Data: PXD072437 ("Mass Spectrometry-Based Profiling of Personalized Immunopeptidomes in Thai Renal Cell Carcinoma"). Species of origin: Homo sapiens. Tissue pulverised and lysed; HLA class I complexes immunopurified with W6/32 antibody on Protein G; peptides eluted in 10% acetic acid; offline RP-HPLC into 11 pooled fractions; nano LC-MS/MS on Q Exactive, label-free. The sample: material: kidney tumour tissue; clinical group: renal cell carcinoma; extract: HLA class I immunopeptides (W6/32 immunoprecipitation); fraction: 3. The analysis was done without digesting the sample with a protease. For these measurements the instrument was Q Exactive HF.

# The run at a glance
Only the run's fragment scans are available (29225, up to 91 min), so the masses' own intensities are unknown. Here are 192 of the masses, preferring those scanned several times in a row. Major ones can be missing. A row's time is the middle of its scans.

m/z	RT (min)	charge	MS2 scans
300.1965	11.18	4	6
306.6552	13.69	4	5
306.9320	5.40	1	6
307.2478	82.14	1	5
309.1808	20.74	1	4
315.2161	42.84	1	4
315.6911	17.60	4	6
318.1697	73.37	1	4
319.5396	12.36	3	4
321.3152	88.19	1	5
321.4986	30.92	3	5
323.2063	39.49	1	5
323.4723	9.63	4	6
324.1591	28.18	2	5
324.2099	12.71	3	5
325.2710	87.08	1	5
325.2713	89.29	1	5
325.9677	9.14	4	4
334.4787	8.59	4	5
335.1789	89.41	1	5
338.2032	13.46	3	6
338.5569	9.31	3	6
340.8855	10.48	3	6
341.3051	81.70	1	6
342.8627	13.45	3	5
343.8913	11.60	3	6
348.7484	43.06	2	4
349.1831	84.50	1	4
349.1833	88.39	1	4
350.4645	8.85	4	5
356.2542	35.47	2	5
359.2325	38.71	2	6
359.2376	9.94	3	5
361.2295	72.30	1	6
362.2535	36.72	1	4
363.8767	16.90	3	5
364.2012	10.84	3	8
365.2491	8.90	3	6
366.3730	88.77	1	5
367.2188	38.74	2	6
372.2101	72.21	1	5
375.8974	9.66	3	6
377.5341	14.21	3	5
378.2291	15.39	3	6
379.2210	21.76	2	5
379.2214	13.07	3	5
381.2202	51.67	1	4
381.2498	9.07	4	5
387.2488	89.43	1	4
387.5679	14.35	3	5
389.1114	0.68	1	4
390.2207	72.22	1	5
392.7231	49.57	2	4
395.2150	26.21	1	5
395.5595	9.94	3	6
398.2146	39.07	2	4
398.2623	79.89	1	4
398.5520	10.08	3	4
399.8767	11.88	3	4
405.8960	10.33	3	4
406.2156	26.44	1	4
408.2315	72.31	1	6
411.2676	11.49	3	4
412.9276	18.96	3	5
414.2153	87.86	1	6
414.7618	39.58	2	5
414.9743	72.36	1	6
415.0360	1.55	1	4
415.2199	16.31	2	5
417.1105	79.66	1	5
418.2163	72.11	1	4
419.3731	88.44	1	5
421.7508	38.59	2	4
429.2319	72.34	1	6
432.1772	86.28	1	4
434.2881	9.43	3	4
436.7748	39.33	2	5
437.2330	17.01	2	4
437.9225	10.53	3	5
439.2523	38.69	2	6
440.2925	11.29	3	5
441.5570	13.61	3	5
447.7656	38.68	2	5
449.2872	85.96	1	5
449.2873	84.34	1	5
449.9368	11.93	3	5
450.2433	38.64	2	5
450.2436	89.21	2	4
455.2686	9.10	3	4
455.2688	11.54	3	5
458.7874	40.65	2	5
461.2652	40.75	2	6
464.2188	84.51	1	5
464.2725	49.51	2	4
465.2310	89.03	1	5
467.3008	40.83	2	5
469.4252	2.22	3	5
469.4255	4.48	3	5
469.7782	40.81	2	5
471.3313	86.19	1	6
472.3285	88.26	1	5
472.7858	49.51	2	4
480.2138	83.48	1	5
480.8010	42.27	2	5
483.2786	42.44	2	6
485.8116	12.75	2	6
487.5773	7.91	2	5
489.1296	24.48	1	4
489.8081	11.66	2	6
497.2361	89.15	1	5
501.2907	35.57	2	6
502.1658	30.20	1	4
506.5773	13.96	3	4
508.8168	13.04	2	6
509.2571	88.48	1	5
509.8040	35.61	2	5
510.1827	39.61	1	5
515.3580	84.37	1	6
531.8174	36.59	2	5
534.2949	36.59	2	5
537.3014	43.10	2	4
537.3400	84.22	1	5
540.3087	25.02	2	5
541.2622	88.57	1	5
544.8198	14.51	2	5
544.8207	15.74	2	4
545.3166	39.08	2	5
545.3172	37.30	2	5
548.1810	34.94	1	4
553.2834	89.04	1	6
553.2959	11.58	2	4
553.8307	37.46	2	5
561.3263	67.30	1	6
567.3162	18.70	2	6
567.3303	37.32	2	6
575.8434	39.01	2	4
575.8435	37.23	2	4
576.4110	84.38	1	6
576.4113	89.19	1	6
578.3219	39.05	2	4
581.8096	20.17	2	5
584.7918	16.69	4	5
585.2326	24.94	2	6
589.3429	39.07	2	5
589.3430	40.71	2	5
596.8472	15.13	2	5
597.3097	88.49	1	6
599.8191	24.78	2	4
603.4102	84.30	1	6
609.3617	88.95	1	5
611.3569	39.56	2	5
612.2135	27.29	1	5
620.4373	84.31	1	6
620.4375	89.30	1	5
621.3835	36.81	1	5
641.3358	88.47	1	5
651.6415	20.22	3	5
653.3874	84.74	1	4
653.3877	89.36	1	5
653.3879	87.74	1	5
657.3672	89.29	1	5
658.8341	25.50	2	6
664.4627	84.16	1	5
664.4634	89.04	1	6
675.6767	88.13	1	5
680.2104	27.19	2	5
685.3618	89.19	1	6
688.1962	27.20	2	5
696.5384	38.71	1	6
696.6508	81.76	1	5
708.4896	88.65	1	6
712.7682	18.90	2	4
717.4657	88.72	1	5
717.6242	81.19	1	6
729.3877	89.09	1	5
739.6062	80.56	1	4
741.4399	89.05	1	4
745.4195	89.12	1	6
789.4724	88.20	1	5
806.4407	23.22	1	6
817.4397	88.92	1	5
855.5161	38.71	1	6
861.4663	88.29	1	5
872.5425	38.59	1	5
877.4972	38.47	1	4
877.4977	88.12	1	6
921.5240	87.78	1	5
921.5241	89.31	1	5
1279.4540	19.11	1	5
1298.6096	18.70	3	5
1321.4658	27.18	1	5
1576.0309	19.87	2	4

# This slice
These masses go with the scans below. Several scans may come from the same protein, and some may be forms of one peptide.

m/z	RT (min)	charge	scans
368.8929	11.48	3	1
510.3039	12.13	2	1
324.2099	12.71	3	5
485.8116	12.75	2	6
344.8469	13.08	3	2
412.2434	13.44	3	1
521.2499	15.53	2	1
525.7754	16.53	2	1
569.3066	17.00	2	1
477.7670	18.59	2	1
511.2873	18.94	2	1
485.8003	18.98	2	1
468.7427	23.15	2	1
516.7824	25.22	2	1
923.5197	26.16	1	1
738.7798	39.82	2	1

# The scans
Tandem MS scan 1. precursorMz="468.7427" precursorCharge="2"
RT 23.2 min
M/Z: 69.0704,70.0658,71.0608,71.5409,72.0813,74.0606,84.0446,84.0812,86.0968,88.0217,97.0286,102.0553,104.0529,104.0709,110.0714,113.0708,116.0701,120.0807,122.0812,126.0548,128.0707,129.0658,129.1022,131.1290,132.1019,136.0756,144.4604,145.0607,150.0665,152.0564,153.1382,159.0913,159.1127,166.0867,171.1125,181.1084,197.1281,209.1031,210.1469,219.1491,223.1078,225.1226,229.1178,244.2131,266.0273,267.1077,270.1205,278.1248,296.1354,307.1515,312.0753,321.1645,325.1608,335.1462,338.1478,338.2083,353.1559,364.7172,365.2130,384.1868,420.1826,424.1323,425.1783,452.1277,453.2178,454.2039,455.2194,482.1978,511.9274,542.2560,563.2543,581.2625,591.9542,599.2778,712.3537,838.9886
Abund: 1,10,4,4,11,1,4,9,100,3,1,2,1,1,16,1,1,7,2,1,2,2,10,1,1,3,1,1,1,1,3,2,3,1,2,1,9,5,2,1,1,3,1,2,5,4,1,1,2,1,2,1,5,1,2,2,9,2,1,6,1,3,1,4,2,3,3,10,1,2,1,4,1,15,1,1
Sequence: [Gln->pyro-Glu]-QLLGSAHEV, probability 85%
Protein: Spectrin alpha chain, non-erythrocytic 1 (SPTAN1, Q13813)
Fragment matches:
72.08,immonium V
84.04,a1
86.10,immonium L/I
102.06,immonium E
110.07,immonium H
145.06,internal GS
171.11,internal LG
181.11,internal AH-CO
197.13,a2
209.10,internal AH
225.12,b2
229.12,y2-H2O
267.11,internal HE
278.12,internal SAH-H2O
296.14,internal SAH
338.15,internal AHE
338.21,b3
353.16,internal GSAH
384.19,y3
425.18,internal SAHE
455.22,y4
542.26,y5
581.26,y6-H2O
599.28,y6
712.35,y7

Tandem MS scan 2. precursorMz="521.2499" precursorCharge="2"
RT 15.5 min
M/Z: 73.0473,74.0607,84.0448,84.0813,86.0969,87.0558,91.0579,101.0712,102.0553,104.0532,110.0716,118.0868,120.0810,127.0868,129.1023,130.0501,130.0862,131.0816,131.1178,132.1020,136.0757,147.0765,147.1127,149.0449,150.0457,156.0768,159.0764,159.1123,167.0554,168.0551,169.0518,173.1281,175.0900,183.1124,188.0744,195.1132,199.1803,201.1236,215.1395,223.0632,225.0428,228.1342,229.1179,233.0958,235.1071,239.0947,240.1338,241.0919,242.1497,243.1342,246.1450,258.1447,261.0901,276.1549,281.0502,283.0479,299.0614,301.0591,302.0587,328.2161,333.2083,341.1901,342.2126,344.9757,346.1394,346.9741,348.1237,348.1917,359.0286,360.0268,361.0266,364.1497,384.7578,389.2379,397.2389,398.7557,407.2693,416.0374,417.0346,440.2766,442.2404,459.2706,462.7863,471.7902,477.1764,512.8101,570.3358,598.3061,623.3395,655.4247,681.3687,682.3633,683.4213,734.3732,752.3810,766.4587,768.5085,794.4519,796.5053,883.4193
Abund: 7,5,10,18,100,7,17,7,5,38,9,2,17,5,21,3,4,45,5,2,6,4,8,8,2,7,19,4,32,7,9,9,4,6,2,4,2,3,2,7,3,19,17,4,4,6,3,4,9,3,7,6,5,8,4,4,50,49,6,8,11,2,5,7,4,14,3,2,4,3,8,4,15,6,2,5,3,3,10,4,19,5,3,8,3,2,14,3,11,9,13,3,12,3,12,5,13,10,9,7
Sequence: SAMESFIEK, probability 99%
Protein: Sorting nexin-19 (SNX19, Q92543)
Fragment matches:
84.04,immonium E-H2O
84.08,immonium K-NH3
86.10,immonium L/I
102.06,immonium E
104.05,immonium M
120.08,immonium F
129.10,y1-H2O
130.09,y1-NH3
131.08,a2
147.11,y1
159.08,b2
258.14,y2-H2O
276.15,y2
346.14,internal ESF-H2O
348.12,internal MES
348.19,internal SFI
364.15,internal ESF
389.24,y3
623.34,y5
734.37,y6-H2O
752.38,y6
883.42,y7

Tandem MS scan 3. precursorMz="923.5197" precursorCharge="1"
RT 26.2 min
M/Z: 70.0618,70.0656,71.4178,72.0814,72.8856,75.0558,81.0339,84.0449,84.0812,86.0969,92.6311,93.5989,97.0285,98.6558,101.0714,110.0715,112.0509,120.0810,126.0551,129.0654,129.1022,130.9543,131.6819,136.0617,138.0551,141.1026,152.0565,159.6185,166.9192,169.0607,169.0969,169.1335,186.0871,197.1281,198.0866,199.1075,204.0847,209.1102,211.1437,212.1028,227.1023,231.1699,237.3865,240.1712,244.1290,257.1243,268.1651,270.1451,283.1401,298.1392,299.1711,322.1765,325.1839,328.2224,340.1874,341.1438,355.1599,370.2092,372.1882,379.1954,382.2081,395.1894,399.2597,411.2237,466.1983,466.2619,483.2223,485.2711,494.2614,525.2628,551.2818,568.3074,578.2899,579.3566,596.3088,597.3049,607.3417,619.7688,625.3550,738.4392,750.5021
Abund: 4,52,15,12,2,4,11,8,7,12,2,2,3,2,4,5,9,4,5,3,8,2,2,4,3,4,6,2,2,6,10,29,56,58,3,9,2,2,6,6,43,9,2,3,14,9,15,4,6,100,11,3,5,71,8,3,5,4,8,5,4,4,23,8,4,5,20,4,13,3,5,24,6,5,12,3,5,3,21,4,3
Sequence: GQLPEAPVI, probability 99%
Protein: Double-stranded RNA-specific adenosine deaminase (ADAR, P55265)
Fragment matches:
70.07,immonium P
72.08,immonium V
84.04,immonium E-H2O
86.10,immonium L/I
101.07,immonium Q
186.09,b2
231.17,y2
268.17,internal APV
298.14,internal PEA
299.17,b3
322.18,internal LPE-H2O
328.22,y3
340.19,internal LPE
379.20,b4-NH3
395.19,internal PEAP
399.26,y4
411.22,internal LPEA
494.26,internal PEAPV
525.26,b5
568.31,a6
578.29,b6-H2O
596.31,b6
607.34,y6-H2O
625.36,y6
738.44,y7

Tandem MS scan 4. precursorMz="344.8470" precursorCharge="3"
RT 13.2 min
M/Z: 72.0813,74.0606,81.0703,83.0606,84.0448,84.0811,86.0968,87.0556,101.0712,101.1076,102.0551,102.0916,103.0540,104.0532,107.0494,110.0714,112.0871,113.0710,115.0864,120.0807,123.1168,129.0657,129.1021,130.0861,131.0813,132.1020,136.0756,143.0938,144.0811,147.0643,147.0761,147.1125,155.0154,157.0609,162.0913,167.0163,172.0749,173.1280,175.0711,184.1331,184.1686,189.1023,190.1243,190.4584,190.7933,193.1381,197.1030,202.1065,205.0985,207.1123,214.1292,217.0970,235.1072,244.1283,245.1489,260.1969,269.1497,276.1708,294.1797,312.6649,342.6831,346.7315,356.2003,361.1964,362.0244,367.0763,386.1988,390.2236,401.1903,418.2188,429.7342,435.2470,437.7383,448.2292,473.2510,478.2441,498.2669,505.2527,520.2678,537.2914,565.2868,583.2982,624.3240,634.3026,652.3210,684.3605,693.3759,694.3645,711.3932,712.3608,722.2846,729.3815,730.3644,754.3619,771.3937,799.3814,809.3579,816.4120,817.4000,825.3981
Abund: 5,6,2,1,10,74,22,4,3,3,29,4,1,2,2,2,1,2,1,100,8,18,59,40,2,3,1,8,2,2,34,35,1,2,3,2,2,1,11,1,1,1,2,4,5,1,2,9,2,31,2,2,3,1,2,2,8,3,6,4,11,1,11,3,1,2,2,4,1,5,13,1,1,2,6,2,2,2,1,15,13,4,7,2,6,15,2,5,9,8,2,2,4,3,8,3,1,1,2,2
Sequence: SSFGRGFFK, probability 99%
Protein: Liprin-beta-1 (PPFIBP1, Q86W92)
Fragment matches:
74.06,y1++
84.08,immonium K-NH3
101.11,immonium K
112.09,immonium R-NH3
120.08,immonium F
129.10,y1-H2O
130.09,y1-NH3
147.08,a2
147.11,y1
157.06,b2-H2O
175.07,b2
276.17,y2-H2O
294.18,y2
356.20,y6++
361.20,internal FGR
418.22,internal FGRG
429.73,y7++
448.23,internal SFGR
473.25,y8++
498.27,y4
694.36,y6-NH3
711.39,y6

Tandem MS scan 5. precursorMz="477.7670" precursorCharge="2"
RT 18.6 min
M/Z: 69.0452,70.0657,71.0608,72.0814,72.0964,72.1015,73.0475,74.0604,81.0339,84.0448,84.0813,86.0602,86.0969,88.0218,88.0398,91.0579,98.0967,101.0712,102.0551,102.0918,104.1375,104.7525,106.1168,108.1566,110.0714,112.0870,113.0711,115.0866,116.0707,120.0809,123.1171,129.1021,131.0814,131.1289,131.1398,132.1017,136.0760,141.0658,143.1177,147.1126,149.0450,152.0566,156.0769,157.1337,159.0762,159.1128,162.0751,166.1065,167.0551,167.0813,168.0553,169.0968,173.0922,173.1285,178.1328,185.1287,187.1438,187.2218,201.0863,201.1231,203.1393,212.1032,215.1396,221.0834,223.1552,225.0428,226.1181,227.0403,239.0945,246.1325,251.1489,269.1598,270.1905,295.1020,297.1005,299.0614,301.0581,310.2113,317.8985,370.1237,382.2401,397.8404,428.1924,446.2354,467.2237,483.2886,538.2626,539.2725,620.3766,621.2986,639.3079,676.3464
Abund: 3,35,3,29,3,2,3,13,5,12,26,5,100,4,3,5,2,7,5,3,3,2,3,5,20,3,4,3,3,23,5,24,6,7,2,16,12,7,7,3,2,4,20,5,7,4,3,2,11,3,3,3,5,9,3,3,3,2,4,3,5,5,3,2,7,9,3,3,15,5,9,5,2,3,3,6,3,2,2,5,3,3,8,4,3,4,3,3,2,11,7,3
Sequence: HITDATLAI, probability 85%
Protein: Acylglycerol kinase, mitochondrial (AGK, Q53H12)
Fragment matches:
74.06,immonium T
86.10,immonium L/I
88.04,immonium D
110.07,immonium H
132.10,y1
185.13,y2-H2O
203.14,y2
223.16,a2
251.15,b2
467.22,b4
538.26,b5
621.30,b6-H2O
639.31,b6

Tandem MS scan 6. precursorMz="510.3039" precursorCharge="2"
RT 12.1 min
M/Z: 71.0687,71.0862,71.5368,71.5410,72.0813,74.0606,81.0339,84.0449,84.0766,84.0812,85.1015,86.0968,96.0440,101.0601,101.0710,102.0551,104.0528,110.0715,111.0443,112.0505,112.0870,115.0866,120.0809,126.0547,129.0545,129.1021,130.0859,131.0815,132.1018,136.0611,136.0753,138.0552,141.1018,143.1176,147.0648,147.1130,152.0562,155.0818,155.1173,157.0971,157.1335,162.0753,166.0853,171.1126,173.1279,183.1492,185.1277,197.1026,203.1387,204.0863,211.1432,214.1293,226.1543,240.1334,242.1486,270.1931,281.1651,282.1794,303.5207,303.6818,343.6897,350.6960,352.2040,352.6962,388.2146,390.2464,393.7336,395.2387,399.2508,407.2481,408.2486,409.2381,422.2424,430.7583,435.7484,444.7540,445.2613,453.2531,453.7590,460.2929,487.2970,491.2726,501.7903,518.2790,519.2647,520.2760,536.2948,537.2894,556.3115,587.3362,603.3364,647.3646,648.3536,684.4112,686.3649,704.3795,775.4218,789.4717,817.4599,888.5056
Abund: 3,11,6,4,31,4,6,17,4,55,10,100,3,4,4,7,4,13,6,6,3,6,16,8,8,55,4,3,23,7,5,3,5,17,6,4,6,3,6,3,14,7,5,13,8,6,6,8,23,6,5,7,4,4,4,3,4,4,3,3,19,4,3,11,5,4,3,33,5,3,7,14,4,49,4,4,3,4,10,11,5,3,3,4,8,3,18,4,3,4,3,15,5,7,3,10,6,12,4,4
Sequence: GRFGTKGLAI, probability 98%
Protein: ATP-dependent RNA helicase DDX39A (DDX39A, O00148) (or a close relative)
Fragment matches:
74.06,immonium T
84.08,immonium K-NH3
86.10,immonium L/I
112.09,immonium R-NH3
120.08,immonium F
132.10,y1
185.13,y2-H2O
197.10,b2-NH3
203.14,y2
214.13,b2
242.15,internal GLA
343.69,b7-H2O++
352.70,b7++
409.24,b8++
435.75,b9-H2O++
444.75,b9++
491.27,a5
501.79,parent-NH3++
519.26,b5
647.36,b6
686.36,b7-H2O
704.38,b7
789.47,a8
817.46,b8
888.51,b9

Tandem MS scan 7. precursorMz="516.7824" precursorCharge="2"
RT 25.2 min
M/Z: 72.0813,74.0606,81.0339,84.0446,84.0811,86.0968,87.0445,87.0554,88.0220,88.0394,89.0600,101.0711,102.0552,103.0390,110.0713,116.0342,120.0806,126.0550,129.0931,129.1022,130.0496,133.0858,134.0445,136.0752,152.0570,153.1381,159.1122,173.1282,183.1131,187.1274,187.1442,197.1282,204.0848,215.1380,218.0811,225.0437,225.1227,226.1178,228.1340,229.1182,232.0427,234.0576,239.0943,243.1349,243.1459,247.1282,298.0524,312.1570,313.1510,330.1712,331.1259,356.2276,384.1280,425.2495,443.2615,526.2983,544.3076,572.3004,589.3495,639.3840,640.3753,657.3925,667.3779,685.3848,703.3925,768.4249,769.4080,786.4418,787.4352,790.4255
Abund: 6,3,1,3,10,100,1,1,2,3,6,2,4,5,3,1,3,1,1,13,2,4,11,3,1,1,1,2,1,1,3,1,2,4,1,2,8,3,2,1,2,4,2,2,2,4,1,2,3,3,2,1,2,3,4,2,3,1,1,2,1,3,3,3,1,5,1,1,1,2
Sequence: [Acetyl]-SLSNKLTLD, probability 99%
Protein: Phosphoglycerate kinase 1 (PGK1, P00558)
Fragment matches:
74.06,immonium T
84.08,immonium K-NH3
86.10,immonium L/I
87.06,immonium N
88.04,immonium D
102.06,a1
116.03,y1-H2O
130.05,b1
134.04,y1
215.14,a2
225.12,b2-H2O
229.12,y2-H2O
243.13,b2
243.15,internal NK
247.13,y2
312.16,b3-H2O
330.17,b3
356.23,internal NKL
443.26,y8-H2O++
544.31,a5
572.30,b5
589.35,y5
657.39,a6
667.38,b6-H2O
685.38,b6
703.39,y6
768.42,b7-H2O
769.41,b7-NH3
786.44,b7
790.43,y7

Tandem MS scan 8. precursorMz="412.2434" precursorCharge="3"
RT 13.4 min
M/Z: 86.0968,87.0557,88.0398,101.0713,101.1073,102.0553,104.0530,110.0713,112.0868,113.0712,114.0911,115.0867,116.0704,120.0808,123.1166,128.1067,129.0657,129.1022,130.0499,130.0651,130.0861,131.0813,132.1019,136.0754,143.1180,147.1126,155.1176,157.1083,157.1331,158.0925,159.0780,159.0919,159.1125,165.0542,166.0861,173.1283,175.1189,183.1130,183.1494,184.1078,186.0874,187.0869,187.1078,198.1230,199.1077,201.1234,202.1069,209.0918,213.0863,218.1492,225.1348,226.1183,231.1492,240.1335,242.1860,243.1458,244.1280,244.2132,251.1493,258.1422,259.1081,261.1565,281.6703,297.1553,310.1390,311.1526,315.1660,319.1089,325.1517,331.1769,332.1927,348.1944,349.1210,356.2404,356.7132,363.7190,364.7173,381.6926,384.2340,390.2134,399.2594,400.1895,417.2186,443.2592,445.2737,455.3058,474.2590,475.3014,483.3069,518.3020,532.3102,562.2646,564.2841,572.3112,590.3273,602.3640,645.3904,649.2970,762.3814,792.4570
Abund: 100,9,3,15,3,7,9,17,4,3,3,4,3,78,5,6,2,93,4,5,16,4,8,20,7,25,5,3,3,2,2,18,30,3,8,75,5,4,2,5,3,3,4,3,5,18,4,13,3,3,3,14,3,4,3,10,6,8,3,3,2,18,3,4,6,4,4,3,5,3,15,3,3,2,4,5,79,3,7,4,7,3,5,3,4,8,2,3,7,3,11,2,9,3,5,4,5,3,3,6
Sequence: TVNKFLSLANK, probability 99%
Protein: U3 small nucleolar RNA-associated protein NOL7 (NOL7, Q9UMY1)
Fragment matches:
86.10,immonium L/I
87.06,immonium N
101.11,immonium K
120.08,immonium F
129.10,y1-H2O
130.09,y1-NH3
131.08,y2++
147.11,y1
158.09,internal AN-CO
173.13,a2
183.11,b2-H2O
186.09,internal AN
201.12,b2
243.15,y2-H2O
244.13,y2-NH3
258.14,y5-NH3++
261.16,y2
297.16,b3-H2O
315.17,b3
332.19,y3
390.21,internal NKF
443.26,b4
445.27,y4
532.31,y5
572.31,b5-H2O
590.33,b5
645.39,y6
792.46,y7

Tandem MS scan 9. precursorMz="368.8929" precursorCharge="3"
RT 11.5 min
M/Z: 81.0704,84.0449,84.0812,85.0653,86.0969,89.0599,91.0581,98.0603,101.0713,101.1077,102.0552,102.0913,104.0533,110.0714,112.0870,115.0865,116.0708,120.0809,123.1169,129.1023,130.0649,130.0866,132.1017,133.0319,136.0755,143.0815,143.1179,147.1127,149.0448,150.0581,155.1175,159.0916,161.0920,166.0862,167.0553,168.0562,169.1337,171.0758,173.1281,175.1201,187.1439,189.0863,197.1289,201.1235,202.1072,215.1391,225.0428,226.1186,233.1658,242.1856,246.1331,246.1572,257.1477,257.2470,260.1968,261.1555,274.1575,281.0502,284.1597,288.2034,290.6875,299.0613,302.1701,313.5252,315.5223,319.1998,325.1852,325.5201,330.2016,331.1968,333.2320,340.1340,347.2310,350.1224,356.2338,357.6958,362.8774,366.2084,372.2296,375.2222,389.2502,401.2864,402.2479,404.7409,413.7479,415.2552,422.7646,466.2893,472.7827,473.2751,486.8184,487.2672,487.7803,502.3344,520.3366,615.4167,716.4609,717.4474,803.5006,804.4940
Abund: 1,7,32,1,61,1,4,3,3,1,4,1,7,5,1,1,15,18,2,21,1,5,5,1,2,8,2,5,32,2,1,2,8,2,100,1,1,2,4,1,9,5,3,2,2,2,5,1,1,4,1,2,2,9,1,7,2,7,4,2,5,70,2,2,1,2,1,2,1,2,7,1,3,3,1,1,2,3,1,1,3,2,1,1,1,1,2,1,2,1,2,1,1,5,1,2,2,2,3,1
Sequence: STLSTILKNK, probability 99%
Protein: Major centromere autoantigen B (CENPB, P07199)
Fragment matches:
84.08,immonium K-NH3
86.10,immonium L/I
101.11,immonium K
129.10,y1-H2O
130.09,y1-NH3
147.11,y1
161.09,a2
171.08,b2-H2O
189.09,b2
261.16,y2
284.16,b3-H2O
302.17,b3
372.23,y3-NH3
389.25,y3
402.25,y7++
413.75,b8-H2O++
422.76,b8++
502.33,y4
615.42,y5
716.46,y6
803.50,y7

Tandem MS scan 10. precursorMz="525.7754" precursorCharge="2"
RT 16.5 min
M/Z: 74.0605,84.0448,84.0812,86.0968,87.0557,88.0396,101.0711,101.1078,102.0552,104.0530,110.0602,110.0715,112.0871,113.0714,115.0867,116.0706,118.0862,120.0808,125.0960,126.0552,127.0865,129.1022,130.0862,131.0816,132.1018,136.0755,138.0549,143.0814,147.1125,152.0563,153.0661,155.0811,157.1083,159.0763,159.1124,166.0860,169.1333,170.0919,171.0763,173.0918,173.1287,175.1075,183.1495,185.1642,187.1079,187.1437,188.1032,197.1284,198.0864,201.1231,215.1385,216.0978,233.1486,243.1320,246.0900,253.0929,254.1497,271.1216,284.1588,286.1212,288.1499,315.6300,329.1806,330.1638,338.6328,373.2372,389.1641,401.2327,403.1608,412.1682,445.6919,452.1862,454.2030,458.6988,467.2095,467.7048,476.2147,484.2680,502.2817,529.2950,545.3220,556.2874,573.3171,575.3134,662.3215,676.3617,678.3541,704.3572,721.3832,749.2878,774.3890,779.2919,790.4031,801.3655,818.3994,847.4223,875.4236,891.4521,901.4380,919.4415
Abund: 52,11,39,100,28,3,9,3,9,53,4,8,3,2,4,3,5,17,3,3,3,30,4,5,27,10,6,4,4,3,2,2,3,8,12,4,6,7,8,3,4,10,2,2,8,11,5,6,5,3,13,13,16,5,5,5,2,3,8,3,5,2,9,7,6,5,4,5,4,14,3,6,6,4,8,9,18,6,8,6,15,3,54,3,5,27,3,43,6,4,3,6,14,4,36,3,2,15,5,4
Sequence: RMITAMNTI, probability 99%
Protein: Kelch-like ECH-associated protein 1 (KEAP1, Q14145)
Fragment matches:
74.06,immonium T
86.10,immonium L/I
87.06,immonium N
104.05,immonium M
112.09,immonium R-NH3
132.10,y1
155.08,internal TA-H2O
173.09,internal TA
188.10,internal NT-CO
198.09,internal NT-H2O
215.14,y2-H2O
216.10,internal NT
233.15,y2
243.13,b4-NH3++
246.09,internal MN
271.12,b2-NH3
288.15,b2
329.18,y3-H2O
330.16,y3-NH3
373.24,a3
401.23,b3
484.27,b4-H2O
502.28,b4
545.32,a5
556.29,b5-NH3
573.32,b5
676.36,a6
704.36,b6
790.40,a7
818.40,b7
891.45,a8
901.44,b8-H2O
919.44,b8

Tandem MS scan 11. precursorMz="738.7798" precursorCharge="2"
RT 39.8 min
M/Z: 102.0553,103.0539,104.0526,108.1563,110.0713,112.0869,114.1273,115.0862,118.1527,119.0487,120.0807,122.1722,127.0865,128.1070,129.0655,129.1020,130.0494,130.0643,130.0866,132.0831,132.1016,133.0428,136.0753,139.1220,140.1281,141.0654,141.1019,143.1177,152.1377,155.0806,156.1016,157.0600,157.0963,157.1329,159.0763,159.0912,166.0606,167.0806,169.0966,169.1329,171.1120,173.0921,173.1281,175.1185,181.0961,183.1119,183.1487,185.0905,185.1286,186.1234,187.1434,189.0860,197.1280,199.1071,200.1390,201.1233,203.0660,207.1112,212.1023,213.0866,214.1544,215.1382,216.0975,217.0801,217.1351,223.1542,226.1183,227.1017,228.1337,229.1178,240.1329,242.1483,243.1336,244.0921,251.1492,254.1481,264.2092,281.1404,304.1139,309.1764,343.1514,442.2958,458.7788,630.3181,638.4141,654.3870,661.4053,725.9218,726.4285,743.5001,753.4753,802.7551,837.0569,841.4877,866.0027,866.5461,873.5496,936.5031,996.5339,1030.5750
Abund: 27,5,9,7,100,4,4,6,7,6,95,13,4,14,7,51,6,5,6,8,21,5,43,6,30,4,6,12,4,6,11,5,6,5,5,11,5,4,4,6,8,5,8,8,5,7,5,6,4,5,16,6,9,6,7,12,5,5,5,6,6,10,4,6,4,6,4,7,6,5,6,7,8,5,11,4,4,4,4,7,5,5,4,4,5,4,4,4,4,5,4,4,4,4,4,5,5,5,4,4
Sequence: no reliable match

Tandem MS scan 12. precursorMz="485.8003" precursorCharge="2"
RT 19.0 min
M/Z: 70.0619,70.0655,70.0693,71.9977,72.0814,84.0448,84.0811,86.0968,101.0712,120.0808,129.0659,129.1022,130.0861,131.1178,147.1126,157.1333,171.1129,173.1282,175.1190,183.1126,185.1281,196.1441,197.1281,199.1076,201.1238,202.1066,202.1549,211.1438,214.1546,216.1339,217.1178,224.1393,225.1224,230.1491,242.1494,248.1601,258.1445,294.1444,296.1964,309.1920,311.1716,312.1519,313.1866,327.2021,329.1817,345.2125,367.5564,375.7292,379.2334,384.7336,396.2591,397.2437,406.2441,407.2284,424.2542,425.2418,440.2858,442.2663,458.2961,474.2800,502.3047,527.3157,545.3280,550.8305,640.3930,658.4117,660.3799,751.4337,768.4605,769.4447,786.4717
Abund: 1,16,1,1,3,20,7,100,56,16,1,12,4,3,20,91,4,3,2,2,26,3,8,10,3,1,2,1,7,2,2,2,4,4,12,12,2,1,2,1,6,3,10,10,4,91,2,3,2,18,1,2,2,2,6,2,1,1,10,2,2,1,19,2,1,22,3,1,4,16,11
Sequence: QIAITVPKT, probability 99%
Protein: Eukaryotic translation initiation factor 4 gamma 3 (EIF4G3, O43432)
Fragment matches:
70.07,immonium P
72.08,immonium V
84.04,immonium Q-NH3
84.08,immonium K-NH3
86.10,immonium L/I
101.07,a1
157.13,internal IA-CO
173.13,internal TV-CO
183.11,internal TV-H2O
185.13,internal IA
197.13,internal VP
201.12,internal TV
214.15,a2
224.14,b2-H2O
225.12,b2-NH3
230.15,y2-H2O
242.15,b2
248.16,y2
313.19,b3
327.20,y3-H2O
345.21,y3
527.32,b5
545.33,y5
658.41,y6

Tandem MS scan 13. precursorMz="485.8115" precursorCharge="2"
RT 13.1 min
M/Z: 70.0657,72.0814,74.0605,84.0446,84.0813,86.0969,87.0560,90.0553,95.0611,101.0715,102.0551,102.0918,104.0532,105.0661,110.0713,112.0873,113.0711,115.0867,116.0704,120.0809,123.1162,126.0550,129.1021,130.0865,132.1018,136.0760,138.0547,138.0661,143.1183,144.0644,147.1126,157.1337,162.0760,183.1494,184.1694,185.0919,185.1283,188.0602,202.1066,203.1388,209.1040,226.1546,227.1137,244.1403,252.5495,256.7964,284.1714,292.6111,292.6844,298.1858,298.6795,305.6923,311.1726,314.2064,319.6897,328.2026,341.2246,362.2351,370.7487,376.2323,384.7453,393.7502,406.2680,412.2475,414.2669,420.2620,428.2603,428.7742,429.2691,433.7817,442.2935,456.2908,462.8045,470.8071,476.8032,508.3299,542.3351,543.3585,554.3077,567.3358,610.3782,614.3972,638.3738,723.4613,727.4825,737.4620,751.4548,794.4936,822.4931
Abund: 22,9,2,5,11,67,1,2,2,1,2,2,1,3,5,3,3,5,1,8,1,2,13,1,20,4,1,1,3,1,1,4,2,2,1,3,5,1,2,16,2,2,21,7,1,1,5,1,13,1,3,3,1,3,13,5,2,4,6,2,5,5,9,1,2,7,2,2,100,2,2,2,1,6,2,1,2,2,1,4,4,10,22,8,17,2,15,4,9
Sequence: SRIARALAL, probability 99%
Protein: CCN family member 1 (CCN1, O00622)
Fragment matches:
86.10,immonium L/I
112.09,immonium R-NH3
132.10,y1
185.13,y2-H2O
203.14,y2
227.11,b2-NH3
244.14,b2
284.17,b5-NH3++
292.68,b5++
319.69,b6-NH3++
328.20,b6++
376.23,b7-NH3++
384.75,b7++
420.26,b8++
428.26,b4
433.78,y8-NH3++
442.29,y8++
476.80,parent-H2O++
543.36,y5
567.34,b5-NH3
614.40,y6
638.37,b6-NH3
727.48,y7
751.45,b7-NH3
822.49,b8-NH3

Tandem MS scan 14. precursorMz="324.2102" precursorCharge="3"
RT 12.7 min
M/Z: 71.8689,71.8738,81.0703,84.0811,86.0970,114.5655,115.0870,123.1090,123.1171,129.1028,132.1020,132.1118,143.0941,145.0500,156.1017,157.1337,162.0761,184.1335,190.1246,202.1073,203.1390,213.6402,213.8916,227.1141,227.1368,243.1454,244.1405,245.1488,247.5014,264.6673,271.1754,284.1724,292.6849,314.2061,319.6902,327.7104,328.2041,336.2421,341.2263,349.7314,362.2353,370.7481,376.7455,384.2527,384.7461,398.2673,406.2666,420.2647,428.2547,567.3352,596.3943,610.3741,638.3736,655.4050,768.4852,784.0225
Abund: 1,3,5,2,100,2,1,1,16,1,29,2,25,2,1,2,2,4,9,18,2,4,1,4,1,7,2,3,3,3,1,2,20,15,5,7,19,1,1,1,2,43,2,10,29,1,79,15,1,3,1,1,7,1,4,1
The same neutral mass as scan 13, in a different charge state and at about the same time. Recurring here: scan 13's b2, b5++, b6++, b7++, b8++, y1 and y2.
Sequence: SRIARALAL, probability 99%
Protein: CCN family member 1 (CCN1, O00622)
Fragment matches:
86.10,immonium L/I
132.10,y1
203.14,y2
227.11,b2-NH3
244.14,b2
284.17,b5-NH3++
292.68,b5++
319.69,b6-NH3++
328.20,b6++
384.75,b7++
420.26,b8++
567.34,b5-NH3
638.37,b6-NH3
655.41,b6
768.49,b7

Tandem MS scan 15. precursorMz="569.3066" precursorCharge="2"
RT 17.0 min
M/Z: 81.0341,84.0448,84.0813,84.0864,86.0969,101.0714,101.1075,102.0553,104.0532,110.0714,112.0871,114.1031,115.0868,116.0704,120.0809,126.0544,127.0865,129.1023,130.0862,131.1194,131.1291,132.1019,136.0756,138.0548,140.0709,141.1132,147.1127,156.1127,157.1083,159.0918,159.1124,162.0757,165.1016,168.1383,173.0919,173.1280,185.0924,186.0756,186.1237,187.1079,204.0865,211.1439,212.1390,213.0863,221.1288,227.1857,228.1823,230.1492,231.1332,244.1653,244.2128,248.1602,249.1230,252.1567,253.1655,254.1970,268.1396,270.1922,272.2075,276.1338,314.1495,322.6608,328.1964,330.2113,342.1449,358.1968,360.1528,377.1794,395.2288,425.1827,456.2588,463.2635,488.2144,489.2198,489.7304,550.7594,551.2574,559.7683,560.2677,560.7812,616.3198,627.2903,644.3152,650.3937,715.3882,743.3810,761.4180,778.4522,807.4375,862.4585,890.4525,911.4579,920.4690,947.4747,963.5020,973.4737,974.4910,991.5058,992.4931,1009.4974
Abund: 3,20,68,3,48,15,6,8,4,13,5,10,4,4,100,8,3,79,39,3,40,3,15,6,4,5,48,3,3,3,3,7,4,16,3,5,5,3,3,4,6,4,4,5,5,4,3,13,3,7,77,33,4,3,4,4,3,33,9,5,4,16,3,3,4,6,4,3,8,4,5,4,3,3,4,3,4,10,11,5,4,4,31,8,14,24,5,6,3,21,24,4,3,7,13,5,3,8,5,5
Sequence: [Gln->pyro-Glu]-QTFQRVFTK, probability 99%
Protein: Protein transport protein Sec23A (SEC23A, Q15436)
Fragment matches:
84.04,a1
84.08,immonium K-NH3
101.07,immonium Q
101.11,immonium K
112.09,immonium R-NH3
120.08,immonium F
129.10,y1-H2O
130.09,y1-NH3
147.11,y1
185.09,a2
213.09,b2
230.15,y2-H2O
231.13,y2-NH3
248.16,y2
314.15,b5-NH3++
322.66,b5++
342.14,b3-H2O
360.15,b3
377.18,internal TFQ
395.23,y3
463.26,y7++
488.21,b4
616.32,a5
627.29,b5-NH3
644.32,b5
650.39,y5
715.39,a6
743.38,b6
778.45,y6
862.46,a7
890.45,b7
963.50,a8
991.51,b8

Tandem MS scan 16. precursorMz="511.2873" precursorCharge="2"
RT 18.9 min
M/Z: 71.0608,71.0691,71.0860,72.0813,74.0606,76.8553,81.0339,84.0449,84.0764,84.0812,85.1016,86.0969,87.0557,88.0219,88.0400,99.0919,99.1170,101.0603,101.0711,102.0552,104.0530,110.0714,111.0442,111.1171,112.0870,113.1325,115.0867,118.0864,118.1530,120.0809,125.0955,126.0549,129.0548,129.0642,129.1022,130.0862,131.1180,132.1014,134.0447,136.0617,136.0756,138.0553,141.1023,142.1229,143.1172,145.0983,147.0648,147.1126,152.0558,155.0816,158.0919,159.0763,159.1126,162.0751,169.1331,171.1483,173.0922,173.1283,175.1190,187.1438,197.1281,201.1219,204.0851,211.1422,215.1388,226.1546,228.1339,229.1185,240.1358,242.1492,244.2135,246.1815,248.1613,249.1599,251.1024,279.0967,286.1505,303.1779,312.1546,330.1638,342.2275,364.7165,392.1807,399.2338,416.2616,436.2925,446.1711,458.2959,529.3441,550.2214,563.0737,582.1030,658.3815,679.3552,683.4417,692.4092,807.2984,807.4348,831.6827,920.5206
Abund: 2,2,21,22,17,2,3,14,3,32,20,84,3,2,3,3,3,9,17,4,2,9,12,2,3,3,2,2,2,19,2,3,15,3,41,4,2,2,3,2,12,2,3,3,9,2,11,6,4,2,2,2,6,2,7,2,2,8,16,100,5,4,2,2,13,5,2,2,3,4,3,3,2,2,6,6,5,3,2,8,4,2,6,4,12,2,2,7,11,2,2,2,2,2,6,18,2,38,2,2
Sequence: TLDYILQR, probability 99%
Protein: Alpha-ketoglutarate-dependent dioxygenase FTO (FTO, Q9C0B1)
Fragment matches:
74.06,a1
84.04,immonium Q-NH3
86.10,immonium L/I
88.04,immonium D
101.07,immonium Q
112.09,immonium R-NH3
136.08,immonium Y
158.09,y1-NH3
175.12,y1
187.14,a2
197.13,b2-H2O
201.12,internal LD-CO
215.14,b2
229.12,internal LD
242.15,internal LQ
251.10,internal DY-CO
279.10,internal DY
286.15,y2-NH3
303.18,y2
312.15,b3-H2O
330.16,b3
392.18,internal LDY
399.23,y3-NH3
416.26,y3
529.34,y4
692.41,y5
807.43,y6
920.52,y7

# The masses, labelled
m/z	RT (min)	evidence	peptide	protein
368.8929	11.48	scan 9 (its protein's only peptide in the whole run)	STLSTILKNK	CENPB (rests on one peptide)
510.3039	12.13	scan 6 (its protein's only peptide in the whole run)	GRFGTKGLAI	DDX39A (or a close relative) (rests on one peptide)
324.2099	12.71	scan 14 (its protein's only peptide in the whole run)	SRIARALAL	CCN1 (rests on one peptide)
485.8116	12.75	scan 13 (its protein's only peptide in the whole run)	SRIARALAL	CCN1 (rests on one peptide)
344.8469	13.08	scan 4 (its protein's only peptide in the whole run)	SSFGRGFFK	PPFIBP1 (rests on one peptide)
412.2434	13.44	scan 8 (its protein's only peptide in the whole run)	TVNKFLSLANK	NOL7 (rests on one peptide)
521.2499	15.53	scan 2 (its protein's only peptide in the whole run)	SAMESFIEK	SNX19 (rests on one peptide)
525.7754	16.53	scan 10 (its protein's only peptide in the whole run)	RMITAMNTI	KEAP1 (rests on one peptide)
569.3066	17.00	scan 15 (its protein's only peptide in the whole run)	[Gln->pyro-Glu]-QTFQRVFTK	SEC23A (rests on one peptide)
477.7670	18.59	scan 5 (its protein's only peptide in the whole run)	HITDATLAI	AGK (rests on one peptide)
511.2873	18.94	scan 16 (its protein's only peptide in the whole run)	TLDYILQR	FTO (rests on one peptide)
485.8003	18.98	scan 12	QIAITVPKT	EIF4G3
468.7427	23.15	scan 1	[Gln->pyro-Glu]-QLLGSAHEV	SPTAN1
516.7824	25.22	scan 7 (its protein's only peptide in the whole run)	[Acetyl]-SLSNKLTLD	PGK1 (rests on one peptide)
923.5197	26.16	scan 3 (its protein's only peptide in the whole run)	GQLPEAPVI	ADAR (rests on one peptide)
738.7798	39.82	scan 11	not assigned	-